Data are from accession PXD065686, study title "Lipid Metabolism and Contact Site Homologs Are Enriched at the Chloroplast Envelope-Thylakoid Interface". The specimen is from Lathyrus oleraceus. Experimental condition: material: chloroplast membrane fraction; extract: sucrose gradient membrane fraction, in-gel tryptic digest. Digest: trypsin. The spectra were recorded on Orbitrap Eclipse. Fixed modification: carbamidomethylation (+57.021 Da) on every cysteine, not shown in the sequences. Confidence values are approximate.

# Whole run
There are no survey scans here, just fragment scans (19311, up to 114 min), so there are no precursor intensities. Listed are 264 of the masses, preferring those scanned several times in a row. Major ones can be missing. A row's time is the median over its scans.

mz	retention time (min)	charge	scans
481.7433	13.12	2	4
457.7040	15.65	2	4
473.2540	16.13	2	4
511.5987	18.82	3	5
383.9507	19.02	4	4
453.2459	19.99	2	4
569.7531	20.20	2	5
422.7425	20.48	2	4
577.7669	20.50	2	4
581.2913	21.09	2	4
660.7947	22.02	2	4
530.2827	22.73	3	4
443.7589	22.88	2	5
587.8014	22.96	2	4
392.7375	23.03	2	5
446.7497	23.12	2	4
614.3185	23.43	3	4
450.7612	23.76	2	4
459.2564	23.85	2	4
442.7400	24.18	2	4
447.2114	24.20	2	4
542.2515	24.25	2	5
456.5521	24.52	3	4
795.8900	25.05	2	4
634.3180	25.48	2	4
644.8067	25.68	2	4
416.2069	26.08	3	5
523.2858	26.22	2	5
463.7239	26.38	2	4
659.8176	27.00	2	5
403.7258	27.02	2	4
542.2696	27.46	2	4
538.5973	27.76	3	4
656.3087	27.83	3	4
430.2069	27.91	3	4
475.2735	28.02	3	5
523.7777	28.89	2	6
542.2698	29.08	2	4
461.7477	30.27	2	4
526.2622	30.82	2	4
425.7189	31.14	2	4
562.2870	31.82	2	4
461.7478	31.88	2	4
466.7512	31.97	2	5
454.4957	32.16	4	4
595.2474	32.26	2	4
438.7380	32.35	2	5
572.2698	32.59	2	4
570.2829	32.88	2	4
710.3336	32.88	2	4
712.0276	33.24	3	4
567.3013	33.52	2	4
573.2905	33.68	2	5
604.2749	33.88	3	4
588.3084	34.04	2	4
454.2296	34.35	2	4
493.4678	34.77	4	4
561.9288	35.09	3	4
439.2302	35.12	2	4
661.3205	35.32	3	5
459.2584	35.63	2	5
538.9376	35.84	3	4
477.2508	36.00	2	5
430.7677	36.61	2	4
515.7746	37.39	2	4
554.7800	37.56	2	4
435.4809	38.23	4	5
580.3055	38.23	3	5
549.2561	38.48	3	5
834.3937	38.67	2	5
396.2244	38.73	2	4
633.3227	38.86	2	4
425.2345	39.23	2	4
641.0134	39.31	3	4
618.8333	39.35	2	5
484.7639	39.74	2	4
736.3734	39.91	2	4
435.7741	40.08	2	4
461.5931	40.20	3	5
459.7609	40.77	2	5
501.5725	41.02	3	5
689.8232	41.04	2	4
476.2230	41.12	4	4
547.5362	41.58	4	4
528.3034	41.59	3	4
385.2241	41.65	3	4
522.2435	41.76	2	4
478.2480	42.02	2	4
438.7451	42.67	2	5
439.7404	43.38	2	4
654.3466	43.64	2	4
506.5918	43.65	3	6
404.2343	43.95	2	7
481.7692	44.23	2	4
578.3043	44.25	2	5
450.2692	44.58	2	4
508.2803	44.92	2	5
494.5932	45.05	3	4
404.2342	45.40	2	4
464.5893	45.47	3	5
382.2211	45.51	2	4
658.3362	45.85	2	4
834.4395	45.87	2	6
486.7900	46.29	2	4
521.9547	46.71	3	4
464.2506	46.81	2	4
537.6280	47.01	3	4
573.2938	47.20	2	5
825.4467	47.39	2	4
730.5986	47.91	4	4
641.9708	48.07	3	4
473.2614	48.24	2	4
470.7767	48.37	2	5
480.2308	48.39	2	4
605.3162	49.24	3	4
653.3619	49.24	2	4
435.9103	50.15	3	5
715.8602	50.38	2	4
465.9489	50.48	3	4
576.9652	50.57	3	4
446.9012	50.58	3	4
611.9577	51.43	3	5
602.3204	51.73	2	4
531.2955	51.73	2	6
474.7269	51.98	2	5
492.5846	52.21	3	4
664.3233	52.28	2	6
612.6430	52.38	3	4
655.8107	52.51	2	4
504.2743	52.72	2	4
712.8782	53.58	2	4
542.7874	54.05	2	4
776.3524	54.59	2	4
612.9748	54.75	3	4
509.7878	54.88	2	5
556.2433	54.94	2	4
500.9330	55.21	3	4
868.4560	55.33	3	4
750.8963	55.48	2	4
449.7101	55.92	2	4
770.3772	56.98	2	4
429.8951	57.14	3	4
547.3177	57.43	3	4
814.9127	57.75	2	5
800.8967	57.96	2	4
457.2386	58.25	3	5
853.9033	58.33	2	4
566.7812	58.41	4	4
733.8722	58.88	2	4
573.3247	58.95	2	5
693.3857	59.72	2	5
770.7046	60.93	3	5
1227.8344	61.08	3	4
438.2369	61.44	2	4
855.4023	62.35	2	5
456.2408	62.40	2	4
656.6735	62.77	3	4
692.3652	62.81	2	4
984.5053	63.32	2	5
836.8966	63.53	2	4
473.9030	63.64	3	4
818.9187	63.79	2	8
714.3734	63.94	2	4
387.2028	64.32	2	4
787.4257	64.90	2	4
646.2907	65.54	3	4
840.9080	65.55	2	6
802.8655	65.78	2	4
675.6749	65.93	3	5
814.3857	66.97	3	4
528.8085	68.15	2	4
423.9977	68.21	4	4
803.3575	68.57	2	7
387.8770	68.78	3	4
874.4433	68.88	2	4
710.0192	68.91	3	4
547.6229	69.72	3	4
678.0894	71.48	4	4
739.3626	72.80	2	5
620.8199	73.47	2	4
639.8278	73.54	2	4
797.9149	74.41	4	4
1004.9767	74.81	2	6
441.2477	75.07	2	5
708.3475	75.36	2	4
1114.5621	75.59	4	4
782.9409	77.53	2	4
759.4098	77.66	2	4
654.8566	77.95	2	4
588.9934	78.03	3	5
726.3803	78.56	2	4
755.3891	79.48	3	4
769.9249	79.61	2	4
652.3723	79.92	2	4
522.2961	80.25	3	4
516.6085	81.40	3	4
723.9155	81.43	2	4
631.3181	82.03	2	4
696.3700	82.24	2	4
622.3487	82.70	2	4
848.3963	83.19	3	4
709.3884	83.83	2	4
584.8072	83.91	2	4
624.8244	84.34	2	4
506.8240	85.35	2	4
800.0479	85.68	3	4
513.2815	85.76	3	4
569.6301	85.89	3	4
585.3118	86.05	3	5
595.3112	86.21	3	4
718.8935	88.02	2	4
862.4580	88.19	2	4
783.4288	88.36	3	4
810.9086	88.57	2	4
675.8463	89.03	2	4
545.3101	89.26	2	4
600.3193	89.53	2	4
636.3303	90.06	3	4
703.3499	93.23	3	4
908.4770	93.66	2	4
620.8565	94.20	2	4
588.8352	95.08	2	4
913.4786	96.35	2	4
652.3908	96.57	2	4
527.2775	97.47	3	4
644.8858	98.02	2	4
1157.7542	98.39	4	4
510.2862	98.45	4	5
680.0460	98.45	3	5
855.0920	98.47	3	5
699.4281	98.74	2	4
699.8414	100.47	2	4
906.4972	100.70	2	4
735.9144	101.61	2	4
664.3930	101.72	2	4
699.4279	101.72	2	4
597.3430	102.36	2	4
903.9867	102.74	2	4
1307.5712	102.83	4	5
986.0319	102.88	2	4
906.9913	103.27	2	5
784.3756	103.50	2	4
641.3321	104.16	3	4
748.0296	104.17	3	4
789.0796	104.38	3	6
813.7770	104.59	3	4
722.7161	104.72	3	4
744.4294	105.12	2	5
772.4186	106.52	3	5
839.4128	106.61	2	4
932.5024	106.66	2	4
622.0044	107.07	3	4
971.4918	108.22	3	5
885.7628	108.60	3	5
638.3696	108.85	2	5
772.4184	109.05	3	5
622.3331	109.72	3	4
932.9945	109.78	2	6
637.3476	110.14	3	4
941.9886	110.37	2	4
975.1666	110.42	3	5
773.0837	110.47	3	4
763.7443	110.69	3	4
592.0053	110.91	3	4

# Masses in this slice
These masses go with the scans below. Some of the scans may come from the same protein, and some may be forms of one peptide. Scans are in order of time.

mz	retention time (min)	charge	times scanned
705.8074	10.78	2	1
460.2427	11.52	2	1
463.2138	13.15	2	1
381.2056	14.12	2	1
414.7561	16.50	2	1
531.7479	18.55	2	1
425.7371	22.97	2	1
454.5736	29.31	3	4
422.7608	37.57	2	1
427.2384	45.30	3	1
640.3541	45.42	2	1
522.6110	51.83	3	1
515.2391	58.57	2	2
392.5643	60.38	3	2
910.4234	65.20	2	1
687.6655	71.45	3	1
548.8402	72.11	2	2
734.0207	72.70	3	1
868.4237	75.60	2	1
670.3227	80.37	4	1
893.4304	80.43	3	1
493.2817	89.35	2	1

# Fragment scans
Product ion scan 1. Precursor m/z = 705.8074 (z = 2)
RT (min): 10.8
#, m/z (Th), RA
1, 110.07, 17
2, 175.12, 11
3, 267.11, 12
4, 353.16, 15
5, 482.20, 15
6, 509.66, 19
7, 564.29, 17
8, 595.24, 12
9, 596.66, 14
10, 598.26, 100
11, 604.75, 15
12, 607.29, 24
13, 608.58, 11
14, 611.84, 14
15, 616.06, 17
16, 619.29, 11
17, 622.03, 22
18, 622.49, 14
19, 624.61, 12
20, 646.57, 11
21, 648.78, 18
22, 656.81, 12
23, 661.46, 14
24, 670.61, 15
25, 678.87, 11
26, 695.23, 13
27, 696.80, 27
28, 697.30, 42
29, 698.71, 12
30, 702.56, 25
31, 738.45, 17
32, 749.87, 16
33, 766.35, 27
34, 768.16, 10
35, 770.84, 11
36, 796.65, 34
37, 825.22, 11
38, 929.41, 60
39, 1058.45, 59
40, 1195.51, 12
Assigned peaks: 110.07 -> immonium H, 175.12 -> y1, 267.11 -> HE internal, 353.16 -> b3, 482.20 -> b4, 564.29 -> y4, 598.26 -> y9 2+, 648.78 -> y10 2+, 696.80 -> precursor-H2O 2+, 697.30 -> precursor-NH3 2+, 766.35 -> y6, 929.41 -> y7, 1058.45 -> y8, 1195.51 -> y9
Putative IDs:
- NTHEYSDCTKR (almost certain, 99%)
Protein: Inactive ATP-dependent zinc metalloprotease FTSHI 5 (KIW84_063900, A0A9D4WB26)

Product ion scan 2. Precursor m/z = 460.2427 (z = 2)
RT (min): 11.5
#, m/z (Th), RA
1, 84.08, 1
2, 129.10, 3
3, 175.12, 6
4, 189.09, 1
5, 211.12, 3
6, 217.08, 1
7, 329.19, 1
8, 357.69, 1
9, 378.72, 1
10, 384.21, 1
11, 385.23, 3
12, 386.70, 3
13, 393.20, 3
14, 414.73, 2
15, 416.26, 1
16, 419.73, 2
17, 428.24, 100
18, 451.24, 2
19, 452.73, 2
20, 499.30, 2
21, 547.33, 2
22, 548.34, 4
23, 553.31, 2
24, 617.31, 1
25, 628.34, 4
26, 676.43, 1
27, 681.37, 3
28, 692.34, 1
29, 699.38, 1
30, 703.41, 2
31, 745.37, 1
Assigned peaks: 175.12 -> y1, 211.12 -> b2-NH3, 329.19 -> a3, 416.26 -> y3, 428.24 -> precursor-CH4SO 2+, 451.24 -> precursor-H2O 2+, 499.30 -> y4-CH4SO, 553.31 -> b5-CH4SO, 617.31 -> b5, 628.34 -> y5-CH4SO, 681.37 -> b6-CH4SO, 692.34 -> y5, 745.37 -> b6
Putative IDs:
- AREM[Oxidation]LQR (about even, 45%)
- ARM[Oxidation]ELQR (about even, 45%)
The evidence is split between these peptides.
Protein: Inactive ATP-dependent zinc metalloprotease FTSHI 5 (KIW84_063900, A0A9D4WB26), if the peptide is right

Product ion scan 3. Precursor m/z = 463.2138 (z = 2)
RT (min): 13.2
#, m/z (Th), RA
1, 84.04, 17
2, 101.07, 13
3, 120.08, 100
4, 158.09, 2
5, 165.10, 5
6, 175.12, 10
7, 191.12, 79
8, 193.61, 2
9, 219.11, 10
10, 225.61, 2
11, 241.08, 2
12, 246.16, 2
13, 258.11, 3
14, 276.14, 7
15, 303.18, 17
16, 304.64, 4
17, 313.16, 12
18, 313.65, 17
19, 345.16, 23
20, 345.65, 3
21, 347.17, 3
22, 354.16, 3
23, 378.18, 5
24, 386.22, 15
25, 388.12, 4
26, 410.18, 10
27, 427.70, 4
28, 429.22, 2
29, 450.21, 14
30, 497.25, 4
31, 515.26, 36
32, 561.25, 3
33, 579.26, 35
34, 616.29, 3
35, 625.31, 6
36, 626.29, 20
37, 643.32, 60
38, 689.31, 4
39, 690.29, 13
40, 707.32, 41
Assigned peaks: 84.04 -> immonium E-H2O, 101.07 -> immonium Q, 120.08 -> immonium F, 158.09 -> y1-NH3, 175.12 -> y1, 191.12 -> a2, 193.61 -> y4-CH4SO 2+, 219.11 -> b2, 225.61 -> y4 2+, 246.16 -> y2, 258.11 -> QE internal, 276.14 -> FQ internal, 303.18 -> y3, 345.16 -> y6-H2O 2+, 345.65 -> y6-NH3 2+, 347.17 -> b3, 354.16 -> y6 2+, 386.22 -> y4-CH4SO, 427.70 -> y7 2+, 450.21 -> y4, 515.26 -> y5-CH4SO, 561.25 -> y5-H2O, 579.26 -> y5, 643.32 -> y6-CH4SO, 689.31 -> y6-H2O, 690.29 -> y6-NH3, 707.32 -> y6
Putative IDs:
- AFQEM[Oxidation]GAR (almost certain, 99%)
Protein: Inactive ATP-dependent zinc metalloprotease FTSHI 5 (KIW84_063900, A0A9D4WB26)

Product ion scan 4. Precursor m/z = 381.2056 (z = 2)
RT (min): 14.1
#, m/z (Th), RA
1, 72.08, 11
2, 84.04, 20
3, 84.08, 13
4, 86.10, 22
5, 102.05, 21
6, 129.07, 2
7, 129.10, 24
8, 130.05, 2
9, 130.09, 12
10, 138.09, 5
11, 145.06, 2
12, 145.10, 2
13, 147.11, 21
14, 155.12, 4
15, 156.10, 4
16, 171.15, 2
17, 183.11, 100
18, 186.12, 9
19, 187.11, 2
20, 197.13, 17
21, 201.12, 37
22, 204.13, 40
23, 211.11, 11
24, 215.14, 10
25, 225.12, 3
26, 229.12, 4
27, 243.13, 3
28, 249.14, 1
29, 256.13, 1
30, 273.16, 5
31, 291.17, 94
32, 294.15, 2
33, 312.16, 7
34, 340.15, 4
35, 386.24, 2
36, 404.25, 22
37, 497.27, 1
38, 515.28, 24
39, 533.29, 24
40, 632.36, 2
Assigned peaks: 72.08 -> immonium V, 84.04 -> immonium E-H2O, 84.08 -> immonium K-NH3, 86.10 -> immonium L/I, 102.05 -> a1, 129.10 -> y1-H2O, 130.09 -> y1-NH3, 145.06 -> SG internal, 147.11 -> y1, 186.12 -> y2-H2O, 187.11 -> y2-NH3, 201.12 -> a2, 204.13 -> y2, 211.11 -> b2-H2O, 215.14 -> EI-CO internal, 225.12 -> EI-H2O internal, 229.12 -> b2, 243.13 -> EI internal, 273.16 -> y3-H2O, 291.17 -> y3, 340.15 -> b3-H2O, 386.24 -> y4-H2O, 404.25 -> y4, 515.28 -> y5-H2O, 533.29 -> y5, 632.36 -> y6
Putative IDs:
- EVEISGK (almost certain, 99%)
Protein: Inactive ATP-dependent zinc metalloprotease FTSHI 5 (KIW84_063900, A0A9D4WB26)

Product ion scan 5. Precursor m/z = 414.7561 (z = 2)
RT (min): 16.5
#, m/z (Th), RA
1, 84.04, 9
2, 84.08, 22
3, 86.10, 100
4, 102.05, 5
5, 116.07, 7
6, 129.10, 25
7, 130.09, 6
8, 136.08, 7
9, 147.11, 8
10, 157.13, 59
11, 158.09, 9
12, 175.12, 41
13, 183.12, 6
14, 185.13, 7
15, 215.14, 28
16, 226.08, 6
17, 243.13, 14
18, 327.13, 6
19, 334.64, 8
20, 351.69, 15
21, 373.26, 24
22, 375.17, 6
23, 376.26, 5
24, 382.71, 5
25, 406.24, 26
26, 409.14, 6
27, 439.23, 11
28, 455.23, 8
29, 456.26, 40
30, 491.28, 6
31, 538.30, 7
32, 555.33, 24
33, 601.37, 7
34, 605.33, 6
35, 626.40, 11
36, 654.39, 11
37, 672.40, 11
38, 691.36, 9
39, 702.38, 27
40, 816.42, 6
Assigned peaks: 86.10 -> immonium L/I, 158.09 -> y1-NH3, 175.12 -> y1, 373.26 -> y3, 406.24 -> precursor-NH3 2+, 439.23 -> b4-NH3, 456.26 -> b4, 538.30 -> b5-NH3, 555.33 -> b5, 601.37 -> y5, 626.40 -> a6, 654.39 -> b6, 672.40 -> y6
Putative IDs:
- RALDVVR (almost certain, 99%)
Protein: Inactive ATP-dependent zinc metalloprotease FTSHI 5 (KIW84_063900, A0A9D4WB26)
Likely also present: AILENPNDKTK [z=3] - 147.11 -> y1, 185.13 -> b2, 376.26 -> y3, 491.28 -> y4, 605.33 -> y5, 702.38 -> y6, 816.42 -> y7

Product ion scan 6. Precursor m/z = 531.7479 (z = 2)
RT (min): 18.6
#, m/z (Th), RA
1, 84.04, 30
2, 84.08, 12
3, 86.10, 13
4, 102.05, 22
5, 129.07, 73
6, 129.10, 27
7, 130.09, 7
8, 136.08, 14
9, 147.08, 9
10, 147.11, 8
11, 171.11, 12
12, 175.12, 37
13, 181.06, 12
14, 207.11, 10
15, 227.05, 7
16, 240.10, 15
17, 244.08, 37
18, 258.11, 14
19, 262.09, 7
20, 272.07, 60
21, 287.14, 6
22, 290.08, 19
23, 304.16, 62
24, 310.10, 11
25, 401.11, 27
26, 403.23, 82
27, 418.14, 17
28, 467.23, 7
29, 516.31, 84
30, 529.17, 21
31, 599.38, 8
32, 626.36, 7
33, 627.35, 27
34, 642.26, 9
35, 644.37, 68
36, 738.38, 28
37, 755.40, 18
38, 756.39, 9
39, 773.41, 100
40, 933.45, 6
Assigned peaks: 84.04 -> immonium E-H2O, 86.10 -> immonium L/I, 102.05 -> a1, 175.12 -> y1, 240.10 -> EQ-H2O internal, 258.11 -> EQ internal, 262.09 -> a2, 272.07 -> b2-H2O, 287.14 -> y2-NH3, 290.08 -> b2, 304.16 -> y2, 401.11 -> b3-H2O, 403.23 -> y3, 418.14 -> CEQ internal, 467.23 -> y7 2+, 516.31 -> y4, 529.17 -> b4-H2O, 626.36 -> y5-H2O, 627.35 -> y5-NH3, 642.26 -> b5-H2O, 644.37 -> y5, 755.40 -> y6-H2O, 756.39 -> y6-NH3, 773.41 -> y6, 933.45 -> y7
Putative IDs:
- ECEQLVER (almost certain, 99%)
Protein: Inactive ATP-dependent zinc metalloprotease FTSHI 5 (KIW84_063900, A0A9D4WB26)

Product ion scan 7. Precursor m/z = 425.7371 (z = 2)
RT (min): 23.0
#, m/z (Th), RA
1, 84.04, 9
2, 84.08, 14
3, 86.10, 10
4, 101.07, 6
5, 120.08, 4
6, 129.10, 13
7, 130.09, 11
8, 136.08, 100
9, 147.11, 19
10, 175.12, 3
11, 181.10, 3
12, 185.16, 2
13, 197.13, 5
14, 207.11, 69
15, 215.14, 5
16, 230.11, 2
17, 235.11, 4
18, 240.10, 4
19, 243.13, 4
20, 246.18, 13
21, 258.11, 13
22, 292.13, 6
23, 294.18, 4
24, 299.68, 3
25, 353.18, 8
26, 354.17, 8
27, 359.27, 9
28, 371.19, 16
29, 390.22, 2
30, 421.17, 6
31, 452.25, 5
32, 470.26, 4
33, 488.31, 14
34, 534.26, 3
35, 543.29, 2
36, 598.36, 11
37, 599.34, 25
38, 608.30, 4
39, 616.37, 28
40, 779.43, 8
Assigned peaks: 84.04 -> immonium E-H2O, 84.08 -> immonium K-NH3, 86.10 -> immonium L/I, 101.07 -> immonium Q, 129.10 -> y1-H2O, 130.09 -> y1-NH3, 136.08 -> immonium Y, 147.11 -> y1, 207.11 -> a2, 215.14 -> EL-CO internal, 230.11 -> QE-CO internal, 235.11 -> b2, 240.10 -> QE-H2O internal, 243.13 -> EL internal, 246.18 -> y2, 258.11 -> QE internal, 292.13 -> YQ internal, 299.68 -> y5-H2O 2+, 353.18 -> QEL-H2O internal, 359.27 -> y3, 371.19 -> QEL internal, 390.22 -> y6 2+, 421.17 -> YQE internal, 470.26 -> QELV internal, 488.31 -> y4, 534.26 -> YQEL internal, 598.36 -> y5-H2O, 599.34 -> y5-NH3, 616.37 -> y5, 779.43 -> y6
Putative IDs:
- AYQELVK (almost certain, 99%)
Protein: Chloroplast lumen common family protein (KIW84_031785, A0A9D5B0S9)

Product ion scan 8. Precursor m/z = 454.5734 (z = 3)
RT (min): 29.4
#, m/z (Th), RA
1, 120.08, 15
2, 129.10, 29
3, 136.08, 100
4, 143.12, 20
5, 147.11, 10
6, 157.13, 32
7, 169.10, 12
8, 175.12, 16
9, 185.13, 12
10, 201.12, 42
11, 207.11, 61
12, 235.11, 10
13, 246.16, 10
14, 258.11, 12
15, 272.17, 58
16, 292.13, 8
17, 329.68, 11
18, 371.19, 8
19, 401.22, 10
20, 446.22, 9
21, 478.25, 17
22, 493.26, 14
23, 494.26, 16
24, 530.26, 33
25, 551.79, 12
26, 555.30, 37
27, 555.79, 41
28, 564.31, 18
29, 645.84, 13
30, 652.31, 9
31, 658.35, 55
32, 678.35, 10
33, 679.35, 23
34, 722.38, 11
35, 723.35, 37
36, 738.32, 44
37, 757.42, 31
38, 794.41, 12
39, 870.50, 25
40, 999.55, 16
Against scan 7, the neutral mass is about 511.24 Da heavier. Recurring here: that scan's b2. Shifted by that mass, divided by the ion's charge: scan 7's y1 to 658.35 (y5 here), y2 to 757.42 (y6 here), y3 to 870.50 (y7 here), y4 to 999.55 (y8 here), y6 2+ to 645.84 (y10 2+ here).
Assigned peaks: 136.08 -> immonium Y, 175.12 -> y1, 207.11 -> a2, 235.11 -> b2, 258.11 -> QE internal, 272.17 -> y2, 292.13 -> YQ internal, 329.68 -> y5 2+, 371.19 -> QEL internal, 401.22 -> y3, 530.26 -> y4, 555.30 -> y9-H2O 2+, 555.79 -> y9-NH3 2+, 564.31 -> y9 2+, 645.84 -> y10 2+, 658.35 -> y5, 757.42 -> y6, 870.50 -> y7, 999.55 -> y8
Putative IDs:
- AYQELVKEEPR (almost certain, 99%)
Protein: Chloroplast lumen common family protein (KIW84_031785, A0A9D5B0S9)

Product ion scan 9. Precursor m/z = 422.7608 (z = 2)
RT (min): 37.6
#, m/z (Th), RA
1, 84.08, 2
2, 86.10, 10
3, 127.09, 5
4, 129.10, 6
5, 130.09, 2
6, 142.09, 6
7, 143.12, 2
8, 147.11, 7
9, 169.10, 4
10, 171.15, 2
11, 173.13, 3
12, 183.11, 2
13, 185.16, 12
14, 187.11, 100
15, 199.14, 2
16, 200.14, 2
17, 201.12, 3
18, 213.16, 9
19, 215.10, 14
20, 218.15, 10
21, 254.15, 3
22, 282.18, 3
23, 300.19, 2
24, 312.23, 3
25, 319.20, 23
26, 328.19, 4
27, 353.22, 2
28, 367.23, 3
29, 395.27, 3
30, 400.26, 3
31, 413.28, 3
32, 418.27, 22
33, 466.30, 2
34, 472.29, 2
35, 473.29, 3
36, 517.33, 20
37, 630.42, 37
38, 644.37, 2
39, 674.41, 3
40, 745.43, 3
Assigned peaks: 84.08 -> immonium K-NH3, 86.10 -> immonium L/I, 129.10 -> y1-H2O, 130.09 -> y1-NH3, 147.11 -> y1, 171.15 -> VV-CO internal, 185.16 -> VL-CO internal, 187.11 -> a2, 199.14 -> VV internal, 200.14 -> y2-H2O, 201.12 -> y2-NH3, 213.16 -> VL internal, 215.10 -> b2, 218.15 -> y2, 300.19 -> a3, 312.23 -> VLV internal, 319.20 -> y3, 328.19 -> b3, 400.26 -> y4-H2O, 413.28 -> LVVT internal, 418.27 -> y4, 517.33 -> y5, 630.42 -> y6
Putative IDs:
- DVLVVTAK (almost certain, 99%)
Protein: ADP,ATP carrier protein (KIW84_077087, A0A9D4W1I7)

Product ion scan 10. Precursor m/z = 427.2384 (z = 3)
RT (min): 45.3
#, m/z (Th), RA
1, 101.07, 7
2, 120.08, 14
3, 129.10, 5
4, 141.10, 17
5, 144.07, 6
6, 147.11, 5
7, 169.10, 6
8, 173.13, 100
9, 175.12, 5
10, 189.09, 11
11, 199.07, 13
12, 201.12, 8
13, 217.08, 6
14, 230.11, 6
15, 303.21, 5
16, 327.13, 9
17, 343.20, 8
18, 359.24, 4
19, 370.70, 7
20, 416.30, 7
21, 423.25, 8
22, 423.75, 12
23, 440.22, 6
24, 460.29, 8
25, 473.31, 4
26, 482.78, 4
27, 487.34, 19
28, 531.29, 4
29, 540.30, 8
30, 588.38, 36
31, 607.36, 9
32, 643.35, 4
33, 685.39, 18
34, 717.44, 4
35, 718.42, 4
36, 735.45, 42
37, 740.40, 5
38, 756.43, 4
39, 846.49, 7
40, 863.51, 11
Assigned peaks: 101.07 -> immonium Q, 120.08 -> immonium F, 129.10 -> y1-H2O, 147.11 -> y1, 173.13 -> a2, 189.09 -> DT-CO internal, 199.07 -> DT-H2O internal, 201.12 -> b2, 217.08 -> DT internal, 230.11 -> TQ internal, 303.21 -> y2, 416.30 -> y3, 423.25 -> y7-H2O 2+, 423.75 -> y7-NH3 2+, 482.78 -> y8 2+, 487.34 -> y4, 531.29 -> y9-H2O 2+, 540.30 -> y9 2+, 588.38 -> y5, 717.44 -> y6-H2O, 718.42 -> y6-NH3, 735.45 -> y6, 846.49 -> y7-NH3, 863.51 -> y7
Putative IDs:
- SLDTQFTALRK (almost certain, 99%)
Protein: ADP,ATP carrier protein (KIW84_077087, A0A9D4W1I7)

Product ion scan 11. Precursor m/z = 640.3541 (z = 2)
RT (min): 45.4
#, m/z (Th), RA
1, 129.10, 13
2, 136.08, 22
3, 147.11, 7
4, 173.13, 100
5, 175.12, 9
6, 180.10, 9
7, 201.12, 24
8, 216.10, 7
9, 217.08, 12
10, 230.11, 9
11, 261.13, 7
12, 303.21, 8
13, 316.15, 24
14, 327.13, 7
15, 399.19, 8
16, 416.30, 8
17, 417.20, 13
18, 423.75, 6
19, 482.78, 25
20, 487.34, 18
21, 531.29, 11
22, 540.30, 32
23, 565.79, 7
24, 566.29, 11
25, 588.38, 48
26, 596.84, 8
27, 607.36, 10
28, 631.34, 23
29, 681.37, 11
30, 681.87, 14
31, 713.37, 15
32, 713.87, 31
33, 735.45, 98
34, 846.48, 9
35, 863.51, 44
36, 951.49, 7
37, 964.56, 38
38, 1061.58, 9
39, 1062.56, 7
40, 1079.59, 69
The same neutral mass as scan 10, in a different charge state and at about the same time. Recurring here: that scan's y2, y3, y4, y5, y6, y7, y8 2+ and y9 2+.
Assigned peaks: 129.10 -> y1-H2O, 147.11 -> y1, 173.13 -> a2, 201.12 -> b2, 217.08 -> DT internal, 230.11 -> TQ internal, 303.21 -> y2, 316.15 -> b3, 399.19 -> b4-H2O, 416.30 -> y3, 417.20 -> b4, 423.75 -> y7-NH3 2+, 482.78 -> y8 2+, 487.34 -> y4, 531.29 -> y9-H2O 2+, 540.30 -> y9 2+, 588.38 -> y5, 596.84 -> y10 2+, 735.45 -> y6, 863.51 -> y7, 964.56 -> y8, 1061.58 -> y9-H2O, 1062.56 -> y9-NH3, 1079.59 -> y9
Putative IDs:
- SLDTQFTALRK (almost certain, 99%)
Protein: ADP,ATP carrier protein (KIW84_077087, A0A9D4W1I7)

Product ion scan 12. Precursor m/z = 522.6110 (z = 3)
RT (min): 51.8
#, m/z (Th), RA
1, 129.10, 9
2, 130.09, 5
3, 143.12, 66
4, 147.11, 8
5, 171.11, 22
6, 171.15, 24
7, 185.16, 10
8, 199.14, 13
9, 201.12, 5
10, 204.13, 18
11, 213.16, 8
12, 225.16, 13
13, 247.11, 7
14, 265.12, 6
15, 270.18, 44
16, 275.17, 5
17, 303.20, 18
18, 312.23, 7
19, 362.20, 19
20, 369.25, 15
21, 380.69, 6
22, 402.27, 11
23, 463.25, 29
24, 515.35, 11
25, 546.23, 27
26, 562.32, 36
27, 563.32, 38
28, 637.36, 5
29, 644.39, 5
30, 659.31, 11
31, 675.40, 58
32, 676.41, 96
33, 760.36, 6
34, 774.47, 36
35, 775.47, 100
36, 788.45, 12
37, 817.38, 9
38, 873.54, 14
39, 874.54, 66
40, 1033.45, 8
Assigned peaks: 129.10 -> y1-H2O, 130.09 -> y1-NH3, 147.11 -> y1, 204.13 -> y2, 265.12 -> a2, 303.20 -> y3, 380.69 -> b6-H2O 2+, 402.27 -> y4, 515.35 -> y5, 546.23 -> b4-H2O, 637.36 -> y12 2+, 644.39 -> y6, 659.31 -> b5-H2O, 760.36 -> b6-H2O, 788.45 -> y8, 817.38 -> b7-H2O, 1033.45 -> b9-H2O
Putative IDs:
- EYDRLTGSELVVGK (almost certain, 99%)
Protein: Inactive ATP-dependent zinc metalloprotease FTSHI 5 (KIW84_063900, A0A9D4WB26)
Likely also present: GIVVLVTSQK [z=2] - 171.11 -> b2, 270.18 -> b3, 275.17 -> y2, 362.20 -> y3, 369.25 -> b4, 463.25 -> y4, 562.32 -> y5, 675.40 -> y6, 774.47 -> y7, 873.54 -> y8

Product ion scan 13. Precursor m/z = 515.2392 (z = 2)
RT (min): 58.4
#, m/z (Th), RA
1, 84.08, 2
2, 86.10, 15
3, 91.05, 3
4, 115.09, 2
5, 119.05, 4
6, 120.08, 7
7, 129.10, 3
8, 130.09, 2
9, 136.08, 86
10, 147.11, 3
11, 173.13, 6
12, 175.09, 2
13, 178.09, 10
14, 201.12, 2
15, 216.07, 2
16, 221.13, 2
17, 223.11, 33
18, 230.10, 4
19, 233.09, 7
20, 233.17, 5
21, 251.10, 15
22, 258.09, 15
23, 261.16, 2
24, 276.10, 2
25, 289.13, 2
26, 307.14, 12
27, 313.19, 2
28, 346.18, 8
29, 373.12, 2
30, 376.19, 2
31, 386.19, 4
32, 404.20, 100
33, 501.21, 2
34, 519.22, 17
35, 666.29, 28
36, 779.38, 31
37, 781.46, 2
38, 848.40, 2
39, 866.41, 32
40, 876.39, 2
Assigned peaks: 84.08 -> immonium K-NH3, 86.10 -> immonium L/I, 120.08 -> immonium F, 129.10 -> y1-H2O, 130.09 -> y1-NH3, 136.08 -> immonium Y, 147.11 -> y1, 173.13 -> SL-CO internal, 201.12 -> SL internal, 223.11 -> a2, 230.10 -> PC-CO internal, 233.09 -> b2-H2O, 233.17 -> LF-CO internal, 251.10 -> b2, 258.09 -> PC internal, 261.16 -> LF internal, 289.13 -> y2-H2O, 307.14 -> y2, 346.18 -> b3-H2O, 373.12 -> DPC internal, 376.19 -> LFD internal, 386.19 -> y3-H2O, 404.20 -> y3, 501.21 -> y4-H2O, 519.22 -> y4, 666.29 -> y5, 779.38 -> y6, 848.40 -> y7-H2O, 866.41 -> y7
Putative IDs:
- YSLFDPCK (almost certain, 99%)
Protein: ADP,ATP carrier protein (KIW84_077087, A0A9D4W1I7)

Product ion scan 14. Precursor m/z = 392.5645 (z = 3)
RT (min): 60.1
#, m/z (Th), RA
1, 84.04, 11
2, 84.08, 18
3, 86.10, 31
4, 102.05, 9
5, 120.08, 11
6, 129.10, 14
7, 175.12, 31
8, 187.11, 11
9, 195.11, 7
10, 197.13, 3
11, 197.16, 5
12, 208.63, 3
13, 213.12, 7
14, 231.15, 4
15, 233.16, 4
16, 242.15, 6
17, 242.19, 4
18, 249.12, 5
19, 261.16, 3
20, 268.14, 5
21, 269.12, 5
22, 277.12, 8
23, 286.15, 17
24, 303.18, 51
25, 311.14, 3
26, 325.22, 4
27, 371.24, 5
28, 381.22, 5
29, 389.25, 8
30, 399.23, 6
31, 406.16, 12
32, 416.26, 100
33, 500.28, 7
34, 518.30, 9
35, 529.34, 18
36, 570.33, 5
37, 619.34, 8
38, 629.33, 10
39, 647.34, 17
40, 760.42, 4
Assigned peaks: 84.04 -> immonium E-H2O, 84.08 -> immonium K-NH3, 86.10 -> immonium L/I, 102.05 -> immonium E, 120.08 -> immonium F, 175.12 -> y1, 208.63 -> y3 2+, 233.16 -> LF-CO internal, 242.15 -> LQ internal, 242.19 -> b2, 249.12 -> FE-CO internal, 261.16 -> LF internal, 277.12 -> FE internal, 286.15 -> y2-NH3, 303.18 -> y2, 371.24 -> b3-H2O, 389.25 -> b3, 399.23 -> y3-NH3, 406.16 -> FEE internal, 416.26 -> y3, 500.28 -> b4-H2O, 518.30 -> b4, 529.34 -> y4, 619.34 -> a5, 629.33 -> b5-H2O, 647.34 -> b5, 760.42 -> b6
Putative IDs:
- KLFEEILQR (almost certain, 99%)
Protein: Chloroplast lumen common family protein (KIW84_031785, A0A9D5B0S9)

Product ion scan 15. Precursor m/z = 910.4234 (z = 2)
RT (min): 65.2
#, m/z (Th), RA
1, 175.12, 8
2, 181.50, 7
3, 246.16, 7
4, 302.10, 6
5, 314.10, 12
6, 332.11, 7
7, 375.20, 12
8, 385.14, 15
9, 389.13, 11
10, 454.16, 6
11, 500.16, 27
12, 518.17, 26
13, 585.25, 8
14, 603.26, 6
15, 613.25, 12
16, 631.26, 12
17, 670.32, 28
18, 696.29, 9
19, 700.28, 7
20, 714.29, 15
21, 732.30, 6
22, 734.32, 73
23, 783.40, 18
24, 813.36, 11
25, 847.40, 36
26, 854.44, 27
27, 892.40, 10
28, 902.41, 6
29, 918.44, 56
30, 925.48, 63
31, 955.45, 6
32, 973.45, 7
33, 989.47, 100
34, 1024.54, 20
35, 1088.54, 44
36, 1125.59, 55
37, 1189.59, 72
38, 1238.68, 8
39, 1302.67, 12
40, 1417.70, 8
Assigned peaks: 175.12 -> y1, 246.16 -> y2, 302.10 -> DAD internal, 314.10 -> b3-H2O, 332.11 -> b3, 375.20 -> y3, 385.14 -> b4-H2O, 389.13 -> SDAD internal, 500.16 -> b5-H2O, 518.17 -> b5, 603.26 -> a6, 613.25 -> b6-H2O, 631.26 -> b6, 670.32 -> y6-CH4SO, 714.29 -> b7-H2O, 732.30 -> b7, 734.32 -> y6, 783.40 -> y7-CH4SO, 813.36 -> b8-H2O, 847.40 -> y7, 854.44 -> y8-CH4SO, 902.41 -> b9, 918.44 -> y8, 925.48 -> y9-CH4SO, 973.45 -> b10, 989.47 -> y9, 1024.54 -> y10-CH4SO, 1088.54 -> y10, 1125.59 -> y11-CH4SO, 1189.59 -> y11, 1302.67 -> y12, 1417.70 -> y13
Putative IDs:
- ESDADITVAALPM[Oxidation]DEAR (almost certain, 99%)
Protein: Glucose-1-phosphate adenylyltransferase (KIW84_053106, A0A9D5AFT4)

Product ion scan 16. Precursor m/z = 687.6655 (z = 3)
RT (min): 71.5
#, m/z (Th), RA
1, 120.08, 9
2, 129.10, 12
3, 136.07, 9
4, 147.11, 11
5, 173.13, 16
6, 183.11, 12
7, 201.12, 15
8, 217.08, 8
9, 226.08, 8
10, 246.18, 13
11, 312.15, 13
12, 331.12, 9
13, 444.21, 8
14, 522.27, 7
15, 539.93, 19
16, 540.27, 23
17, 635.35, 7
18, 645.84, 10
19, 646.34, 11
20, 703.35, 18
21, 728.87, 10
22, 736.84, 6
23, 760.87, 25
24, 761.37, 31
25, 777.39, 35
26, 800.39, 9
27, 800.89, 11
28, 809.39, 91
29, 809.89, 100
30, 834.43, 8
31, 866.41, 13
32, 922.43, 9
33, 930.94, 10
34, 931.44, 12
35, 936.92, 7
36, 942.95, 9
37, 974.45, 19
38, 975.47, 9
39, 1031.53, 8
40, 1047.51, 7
Assigned peaks: 129.10 -> y1-H2O, 147.11 -> y1, 173.13 -> a2, 183.11 -> b2-H2O, 201.12 -> b2, 217.08 -> SE internal, 246.18 -> y2, 312.15 -> b3-H2O, 331.12 -> SEN internal, 444.21 -> b4, 522.27 -> y4, 635.35 -> y5, 645.84 -> y11 2+, 646.34 -> y11 2+ isotope, 703.35 -> y12 2+, 728.87 -> y13-CH4SO 2+, 760.87 -> y13 2+, 761.37 -> b14-H2O 2+, 777.39 -> y14-CH4SO 2+, 800.39 -> y14-H2O 2+, 800.89 -> y14-NH3 2+, 809.39 -> y14 2+, 809.89 -> y14 2+ isotope, 866.41 -> y15 2+, 922.43 -> y16-NH3 2+, 930.94 -> y16 2+, 931.44 -> y16 2+ isotope, 974.45 -> y17 2+
Putative IDs:
- LSENPN[Deamidated]DAEALRDLM[Oxidation]EVK (almost certain, 98%)
Protein: Chloroplast lumen common family protein (KIW84_031785, A0A9D5B0S9)

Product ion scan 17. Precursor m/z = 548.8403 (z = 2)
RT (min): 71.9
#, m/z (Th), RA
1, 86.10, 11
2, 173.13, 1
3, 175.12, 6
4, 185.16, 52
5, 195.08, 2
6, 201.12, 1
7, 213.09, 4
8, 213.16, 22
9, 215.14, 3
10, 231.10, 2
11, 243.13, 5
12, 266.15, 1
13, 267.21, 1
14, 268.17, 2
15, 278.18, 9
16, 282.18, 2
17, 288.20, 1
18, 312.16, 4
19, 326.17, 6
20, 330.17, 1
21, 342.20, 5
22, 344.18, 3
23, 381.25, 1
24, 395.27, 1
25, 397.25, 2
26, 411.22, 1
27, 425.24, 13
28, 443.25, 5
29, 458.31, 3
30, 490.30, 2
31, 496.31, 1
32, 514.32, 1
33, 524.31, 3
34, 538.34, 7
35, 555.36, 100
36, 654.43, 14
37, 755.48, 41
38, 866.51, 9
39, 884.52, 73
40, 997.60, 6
Assigned peaks: 86.10 -> immonium L/I, 173.13 -> TV-CO internal, 175.12 -> y1, 185.16 -> a2, 201.12 -> TV internal, 213.09 -> ET-H2O internal, 213.16 -> b2, 215.14 -> LE-CO internal, 231.10 -> ET internal, 243.13 -> LE internal, 268.17 -> PGL internal, 278.18 -> y5 2+, 288.20 -> y2, 312.16 -> ETV-H2O internal, 326.17 -> LET-H2O internal, 330.17 -> ETV internal, 342.20 -> b3, 344.18 -> LET internal, 381.25 -> PGLL internal, 425.24 -> b4-H2O, 443.25 -> b4, 458.31 -> y4, 490.30 -> y9-H2O 2+, 524.31 -> b5-H2O, 538.34 -> y5-NH3, 555.36 -> y5, 654.43 -> y6, 755.48 -> y7, 866.51 -> y8-H2O, 884.52 -> y8, 997.60 -> y9
Putative IDs:
- VLETVPGLLR (almost certain, 99%)
Protein: Inactive ATP-dependent zinc metalloprotease FTSHI 5 (KIW84_063900, A0A9D4WB26)

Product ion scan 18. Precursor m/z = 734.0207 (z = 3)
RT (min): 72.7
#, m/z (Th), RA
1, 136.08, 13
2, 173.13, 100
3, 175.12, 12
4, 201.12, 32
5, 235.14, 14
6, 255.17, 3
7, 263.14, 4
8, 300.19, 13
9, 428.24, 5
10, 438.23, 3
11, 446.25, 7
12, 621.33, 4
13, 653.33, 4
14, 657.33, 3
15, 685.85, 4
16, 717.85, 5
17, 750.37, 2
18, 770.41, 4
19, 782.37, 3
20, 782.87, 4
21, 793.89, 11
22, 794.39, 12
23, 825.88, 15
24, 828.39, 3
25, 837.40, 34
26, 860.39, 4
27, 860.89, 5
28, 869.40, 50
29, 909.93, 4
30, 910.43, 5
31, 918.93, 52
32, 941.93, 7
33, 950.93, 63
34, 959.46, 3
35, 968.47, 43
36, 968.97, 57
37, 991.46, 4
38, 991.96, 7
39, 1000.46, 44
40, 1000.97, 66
Assigned peaks: 136.08 -> immonium Y, 173.13 -> a2, 175.12 -> y1, 201.12 -> b2, 235.14 -> VY-CO internal, 263.14 -> VY internal, 300.19 -> b3, 428.24 -> y3-H2O, 446.25 -> y3, 621.33 -> y10-CH4SO 2+, 653.33 -> y10 2+, 657.33 -> y5-NH3, 685.85 -> y11-CH4SO 2+, 717.85 -> y11 2+, 750.37 -> y12-CH4SO 2+, 770.41 -> y6-NH3, 782.37 -> y12 2+, 782.87 -> y12 2+ isotope, 793.89 -> y13-CH4SO 2+, 794.39 -> y13-CH4SO 2+ isotope, 825.88 -> y13 2+, 837.40 -> y14-CH4SO 2+, 860.39 -> y14-H2O 2+, 860.89 -> y14-NH3 2+, 869.40 -> y14 2+, 918.93 -> y15-CH4SO 2+, 941.93 -> y15-H2O 2+, 950.93 -> y15 2+, 968.47 -> y16-CH4SO 2+, 968.97 -> y16-CH4SO 2+ isotope, 991.46 -> y16-H2O 2+, 991.96 -> y16-NH3 2+, 1000.46 -> y16 2+, 1000.97 -> y16 2+ isotope
Putative IDs:
- SIVYSSEEEEM[Oxidation]ILLDRDR (almost certain, 99%)
Protein: Inactive ATP-dependent zinc metalloprotease FTSHI 5 (KIW84_063900, A0A9D4WB26)

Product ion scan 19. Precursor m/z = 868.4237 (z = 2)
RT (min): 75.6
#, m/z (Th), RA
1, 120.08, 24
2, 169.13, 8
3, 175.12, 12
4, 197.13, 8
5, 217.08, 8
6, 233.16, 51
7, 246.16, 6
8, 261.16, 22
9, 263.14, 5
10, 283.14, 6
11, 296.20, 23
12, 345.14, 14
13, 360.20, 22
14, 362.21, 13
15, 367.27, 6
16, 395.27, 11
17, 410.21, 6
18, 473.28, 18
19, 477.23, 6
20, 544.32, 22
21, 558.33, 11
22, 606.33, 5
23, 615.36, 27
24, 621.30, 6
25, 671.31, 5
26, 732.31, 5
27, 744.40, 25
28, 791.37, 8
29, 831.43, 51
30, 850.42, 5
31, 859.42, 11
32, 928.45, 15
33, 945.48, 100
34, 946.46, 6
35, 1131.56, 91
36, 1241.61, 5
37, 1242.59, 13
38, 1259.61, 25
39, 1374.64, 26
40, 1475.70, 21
Assigned peaks: 120.08 -> immonium F, 175.12 -> y1, 217.08 -> TD internal, 233.16 -> a2, 246.16 -> y2, 261.16 -> b2, 345.14 -> TDQ internal, 360.20 -> y3, 362.21 -> b3, 473.28 -> y4, 477.23 -> b4, 544.32 -> y5, 615.36 -> y6, 621.30 -> y11-H2O 2+, 744.40 -> y7, 791.37 -> b6, 831.43 -> y8, 859.42 -> precursor-H2O 2+, 928.45 -> y9-NH3, 945.48 -> y9, 1131.56 -> y10, 1241.61 -> y11-H2O, 1242.59 -> y11-NH3, 1259.61 -> y11, 1374.64 -> y12, 1475.70 -> y13
Putative IDs:
- FLTDQWNSEAALNAR (almost certain, 99%)
Protein: Inactive ATP-dependent zinc metalloprotease FTSHI 5 (KIW84_063900, A0A9D4WB26)

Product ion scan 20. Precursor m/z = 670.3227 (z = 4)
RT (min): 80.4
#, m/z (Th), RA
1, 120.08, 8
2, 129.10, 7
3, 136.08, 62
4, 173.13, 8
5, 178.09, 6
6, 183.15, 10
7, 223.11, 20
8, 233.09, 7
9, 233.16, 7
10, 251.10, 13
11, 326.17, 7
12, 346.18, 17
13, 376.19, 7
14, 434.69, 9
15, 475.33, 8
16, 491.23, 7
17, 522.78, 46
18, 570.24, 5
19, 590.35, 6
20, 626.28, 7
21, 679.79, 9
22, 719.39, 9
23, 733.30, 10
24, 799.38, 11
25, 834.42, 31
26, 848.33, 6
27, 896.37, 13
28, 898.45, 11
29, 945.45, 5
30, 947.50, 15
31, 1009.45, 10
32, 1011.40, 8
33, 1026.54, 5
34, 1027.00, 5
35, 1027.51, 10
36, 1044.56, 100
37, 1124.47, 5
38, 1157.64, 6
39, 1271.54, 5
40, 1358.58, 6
Assigned peaks: 120.08 -> immonium F, 129.10 -> y1-H2O, 136.08 -> immonium Y, 223.11 -> a2, 233.09 -> b2-H2O, 251.10 -> b2, 326.17 -> PLD internal, 346.18 -> b3-H2O, 376.19 -> LFD internal, 475.33 -> y4, 522.78 -> y9 2+, 570.24 -> PLDED internal, 590.35 -> y5, 626.28 -> b5, 679.79 -> b11 2+, 719.39 -> y6, 733.30 -> PCKEM[Oxidation]A internal, 834.42 -> y7, 947.50 -> y8, 1026.54 -> y9-H2O, 1027.00 -> y17 2+, 1044.56 -> y9, 1157.64 -> y10, 1358.58 -> b11
Putative IDs:
- YSLFDPCKEM[Oxidation]AYIPLDEDTKVK (almost certain, 99%)
Protein: ADP,ATP carrier protein (KIW84_077087, A0A9D4W1I7)

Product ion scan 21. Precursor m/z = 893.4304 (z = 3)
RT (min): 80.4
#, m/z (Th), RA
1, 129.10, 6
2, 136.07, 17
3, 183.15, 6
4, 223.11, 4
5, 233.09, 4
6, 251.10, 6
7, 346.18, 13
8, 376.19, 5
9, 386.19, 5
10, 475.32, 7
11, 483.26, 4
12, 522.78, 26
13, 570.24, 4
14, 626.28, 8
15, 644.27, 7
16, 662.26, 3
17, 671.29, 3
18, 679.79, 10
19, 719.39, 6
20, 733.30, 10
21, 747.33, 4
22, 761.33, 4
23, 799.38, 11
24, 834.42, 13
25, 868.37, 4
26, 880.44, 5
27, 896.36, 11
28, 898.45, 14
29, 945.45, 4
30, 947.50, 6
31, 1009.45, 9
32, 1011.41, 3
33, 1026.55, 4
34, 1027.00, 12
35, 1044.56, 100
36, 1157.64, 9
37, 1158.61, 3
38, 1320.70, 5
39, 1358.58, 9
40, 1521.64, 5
Same neutral mass as scan 20, at another charge and at about the same time. Shared peaks include scan 20's y4, y6, y7, y8, y9, y9 2+, y10 and y17 2+.
Assigned peaks: 129.10 -> y1-H2O, 136.07 -> immonium Y, 223.11 -> a2, 233.09 -> b2-H2O, 251.10 -> b2, 346.18 -> b3-H2O, 376.19 -> LFD internal, 386.19 -> PCK internal, 475.32 -> y4, 522.78 -> y9 2+, 570.24 -> PLDED internal, 626.28 -> b5, 644.27 -> b10 2+, 662.26 -> PCKEM[Oxidation] internal, 671.29 -> PLDEDT internal, 679.79 -> b11 2+, 719.39 -> y6, 733.30 -> PCKEM[Oxidation]A internal, 761.33 -> b12 2+, 834.42 -> y7, 898.45 -> y15 2+, 947.50 -> y8, 1026.55 -> y9-H2O, 1027.00 -> y17 2+, 1044.56 -> y9, 1157.64 -> y10, 1320.70 -> y11, 1358.58 -> b11, 1521.64 -> b12
Putative IDs:
- YSLFDPCKEM[Oxidation]AYIPLDEDTKVK (almost certain, 99%)
Protein: ADP,ATP carrier protein (KIW84_077087, A0A9D4W1I7)

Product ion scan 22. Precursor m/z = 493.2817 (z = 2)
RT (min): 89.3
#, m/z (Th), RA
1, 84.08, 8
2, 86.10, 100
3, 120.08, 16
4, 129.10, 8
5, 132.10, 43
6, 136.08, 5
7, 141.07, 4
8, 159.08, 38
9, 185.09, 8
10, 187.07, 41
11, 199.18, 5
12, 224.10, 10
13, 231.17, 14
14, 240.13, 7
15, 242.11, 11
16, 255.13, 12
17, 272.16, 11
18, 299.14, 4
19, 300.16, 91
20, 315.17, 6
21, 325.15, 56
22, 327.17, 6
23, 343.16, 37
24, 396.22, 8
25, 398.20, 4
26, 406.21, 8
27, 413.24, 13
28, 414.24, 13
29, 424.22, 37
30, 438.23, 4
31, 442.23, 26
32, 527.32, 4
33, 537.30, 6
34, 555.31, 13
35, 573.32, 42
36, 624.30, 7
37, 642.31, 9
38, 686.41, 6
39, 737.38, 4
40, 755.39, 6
Assigned peaks: 86.10 -> immonium L/I, 132.10 -> y1, 159.08 -> a2, 185.09 -> PS internal, 187.07 -> b2, 224.10 -> PSG-H2O internal, 231.17 -> y2, 242.11 -> PSG internal, 272.16 -> a3, 300.16 -> b3, 343.16 -> PSGT internal, 413.24 -> b4, 442.23 -> PSGTV internal, 555.31 -> y6-H2O, 573.32 -> y6, 686.41 -> y7, 737.38 -> b8-H2O, 755.39 -> b8
Putative IDs:
- DALIPSGTVI (almost certain, 99%)
Protein: Glucose-1-phosphate adenylyltransferase (KIW84_053106, A0A9D5AFT4)

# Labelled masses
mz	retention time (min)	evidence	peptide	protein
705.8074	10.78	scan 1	NTHEYSDCTKR	Inactive ATP-dependent zinc metalloprotease FTSHI 5 (A0A9D4WB26)
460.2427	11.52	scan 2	AREM[Oxidation]LQR (only a guess)	Inactive ATP-dependent zinc metalloprotease FTSHI 5 (A0A9D4WB26), if the peptide is right
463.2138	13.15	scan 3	AFQEM[Oxidation]GAR	Inactive ATP-dependent zinc metalloprotease FTSHI 5 (A0A9D4WB26)
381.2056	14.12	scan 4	EVEISGK	Inactive ATP-dependent zinc metalloprotease FTSHI 5 (A0A9D4WB26)
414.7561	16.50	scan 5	RALDVVR	Inactive ATP-dependent zinc metalloprotease FTSHI 5 (A0A9D4WB26)
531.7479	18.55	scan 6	ECEQLVER	Inactive ATP-dependent zinc metalloprotease FTSHI 5 (A0A9D4WB26)
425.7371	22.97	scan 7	AYQELVK	Chloroplast lumen common family protein (A0A9D5B0S9)
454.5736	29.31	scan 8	AYQELVKEEPR	Chloroplast lumen common family protein (A0A9D5B0S9)
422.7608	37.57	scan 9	DVLVVTAK	ADP,ATP carrier protein (A0A9D4W1I7)
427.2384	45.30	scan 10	SLDTQFTALRK	ADP,ATP carrier protein (A0A9D4W1I7)
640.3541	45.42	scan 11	SLDTQFTALRK	ADP,ATP carrier protein (A0A9D4W1I7)
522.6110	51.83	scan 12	EYDRLTGSELVVGK	Inactive ATP-dependent zinc metalloprotease FTSHI 5 (A0A9D4WB26)
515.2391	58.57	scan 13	YSLFDPCK	ADP,ATP carrier protein (A0A9D4W1I7)
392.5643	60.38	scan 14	KLFEEILQR	Chloroplast lumen common family protein (A0A9D5B0S9)
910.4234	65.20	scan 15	ESDADITVAALPM[Oxidation]DEAR	Glucose-1-phosphate adenylyltransferase (A0A9D5AFT4)
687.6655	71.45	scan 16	LSENPN[Deamidated]DAEALRDLM[Oxidation]EVK	Chloroplast lumen common family protein (A0A9D5B0S9)
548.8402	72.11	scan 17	VLETVPGLLR	Inactive ATP-dependent zinc metalloprotease FTSHI 5 (A0A9D4WB26)
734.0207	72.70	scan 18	SIVYSSEEEEM[Oxidation]ILLDRDR	Inactive ATP-dependent zinc metalloprotease FTSHI 5 (A0A9D4WB26)
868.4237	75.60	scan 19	FLTDQWNSEAALNAR	Inactive ATP-dependent zinc metalloprotease FTSHI 5 (A0A9D4WB26)
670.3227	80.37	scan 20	YSLFDPCKEM[Oxidation]AYIPLDEDTKVK	ADP,ATP carrier protein (A0A9D4W1I7)
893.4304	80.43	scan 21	YSLFDPCKEM[Oxidation]AYIPLDEDTKVK	ADP,ATP carrier protein (A0A9D4W1I7)
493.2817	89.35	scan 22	DALIPSGTVI	Glucose-1-phosphate adenylyltransferase (A0A9D5AFT4)

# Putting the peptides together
- Scans 1, 3, 4, 5, 6, 12, 17, 18 and 19: 9 peptides of Inactive ATP-dependent zinc metalloprotease FTSHI 5 (KIW84_063900, A0A9D4WB26). These scans cover residues 121-141, 158-164, 196-202, 209-222, 278-285, 382-399, 511-525 and 712-719 of its 1222 residues. Scan 2 may belong here too.
- Scans 7, 8, 14 and 16: 4 peptides of Chloroplast lumen common family protein (KIW84_031785, A0A9D5B0S9). These scans cover residues 138-155, 200-208 and 282-292 of its 357 residues.
- Scans 9, 10, 11, 13, 20 and 21: 4 peptides of ADP,ATP carrier protein (KIW84_077087, A0A9D4W1I7). These scans cover residues 132-139, 487-508 and 563-573 of its 619 residues.
- Scans 15 and 22: 2 peptides of Glucose-1-phosphate adenylyltransferase (KIW84_053106, A0A9D5AFT4). These scans cover residues 226-242 and 507-516 of its 516 residues.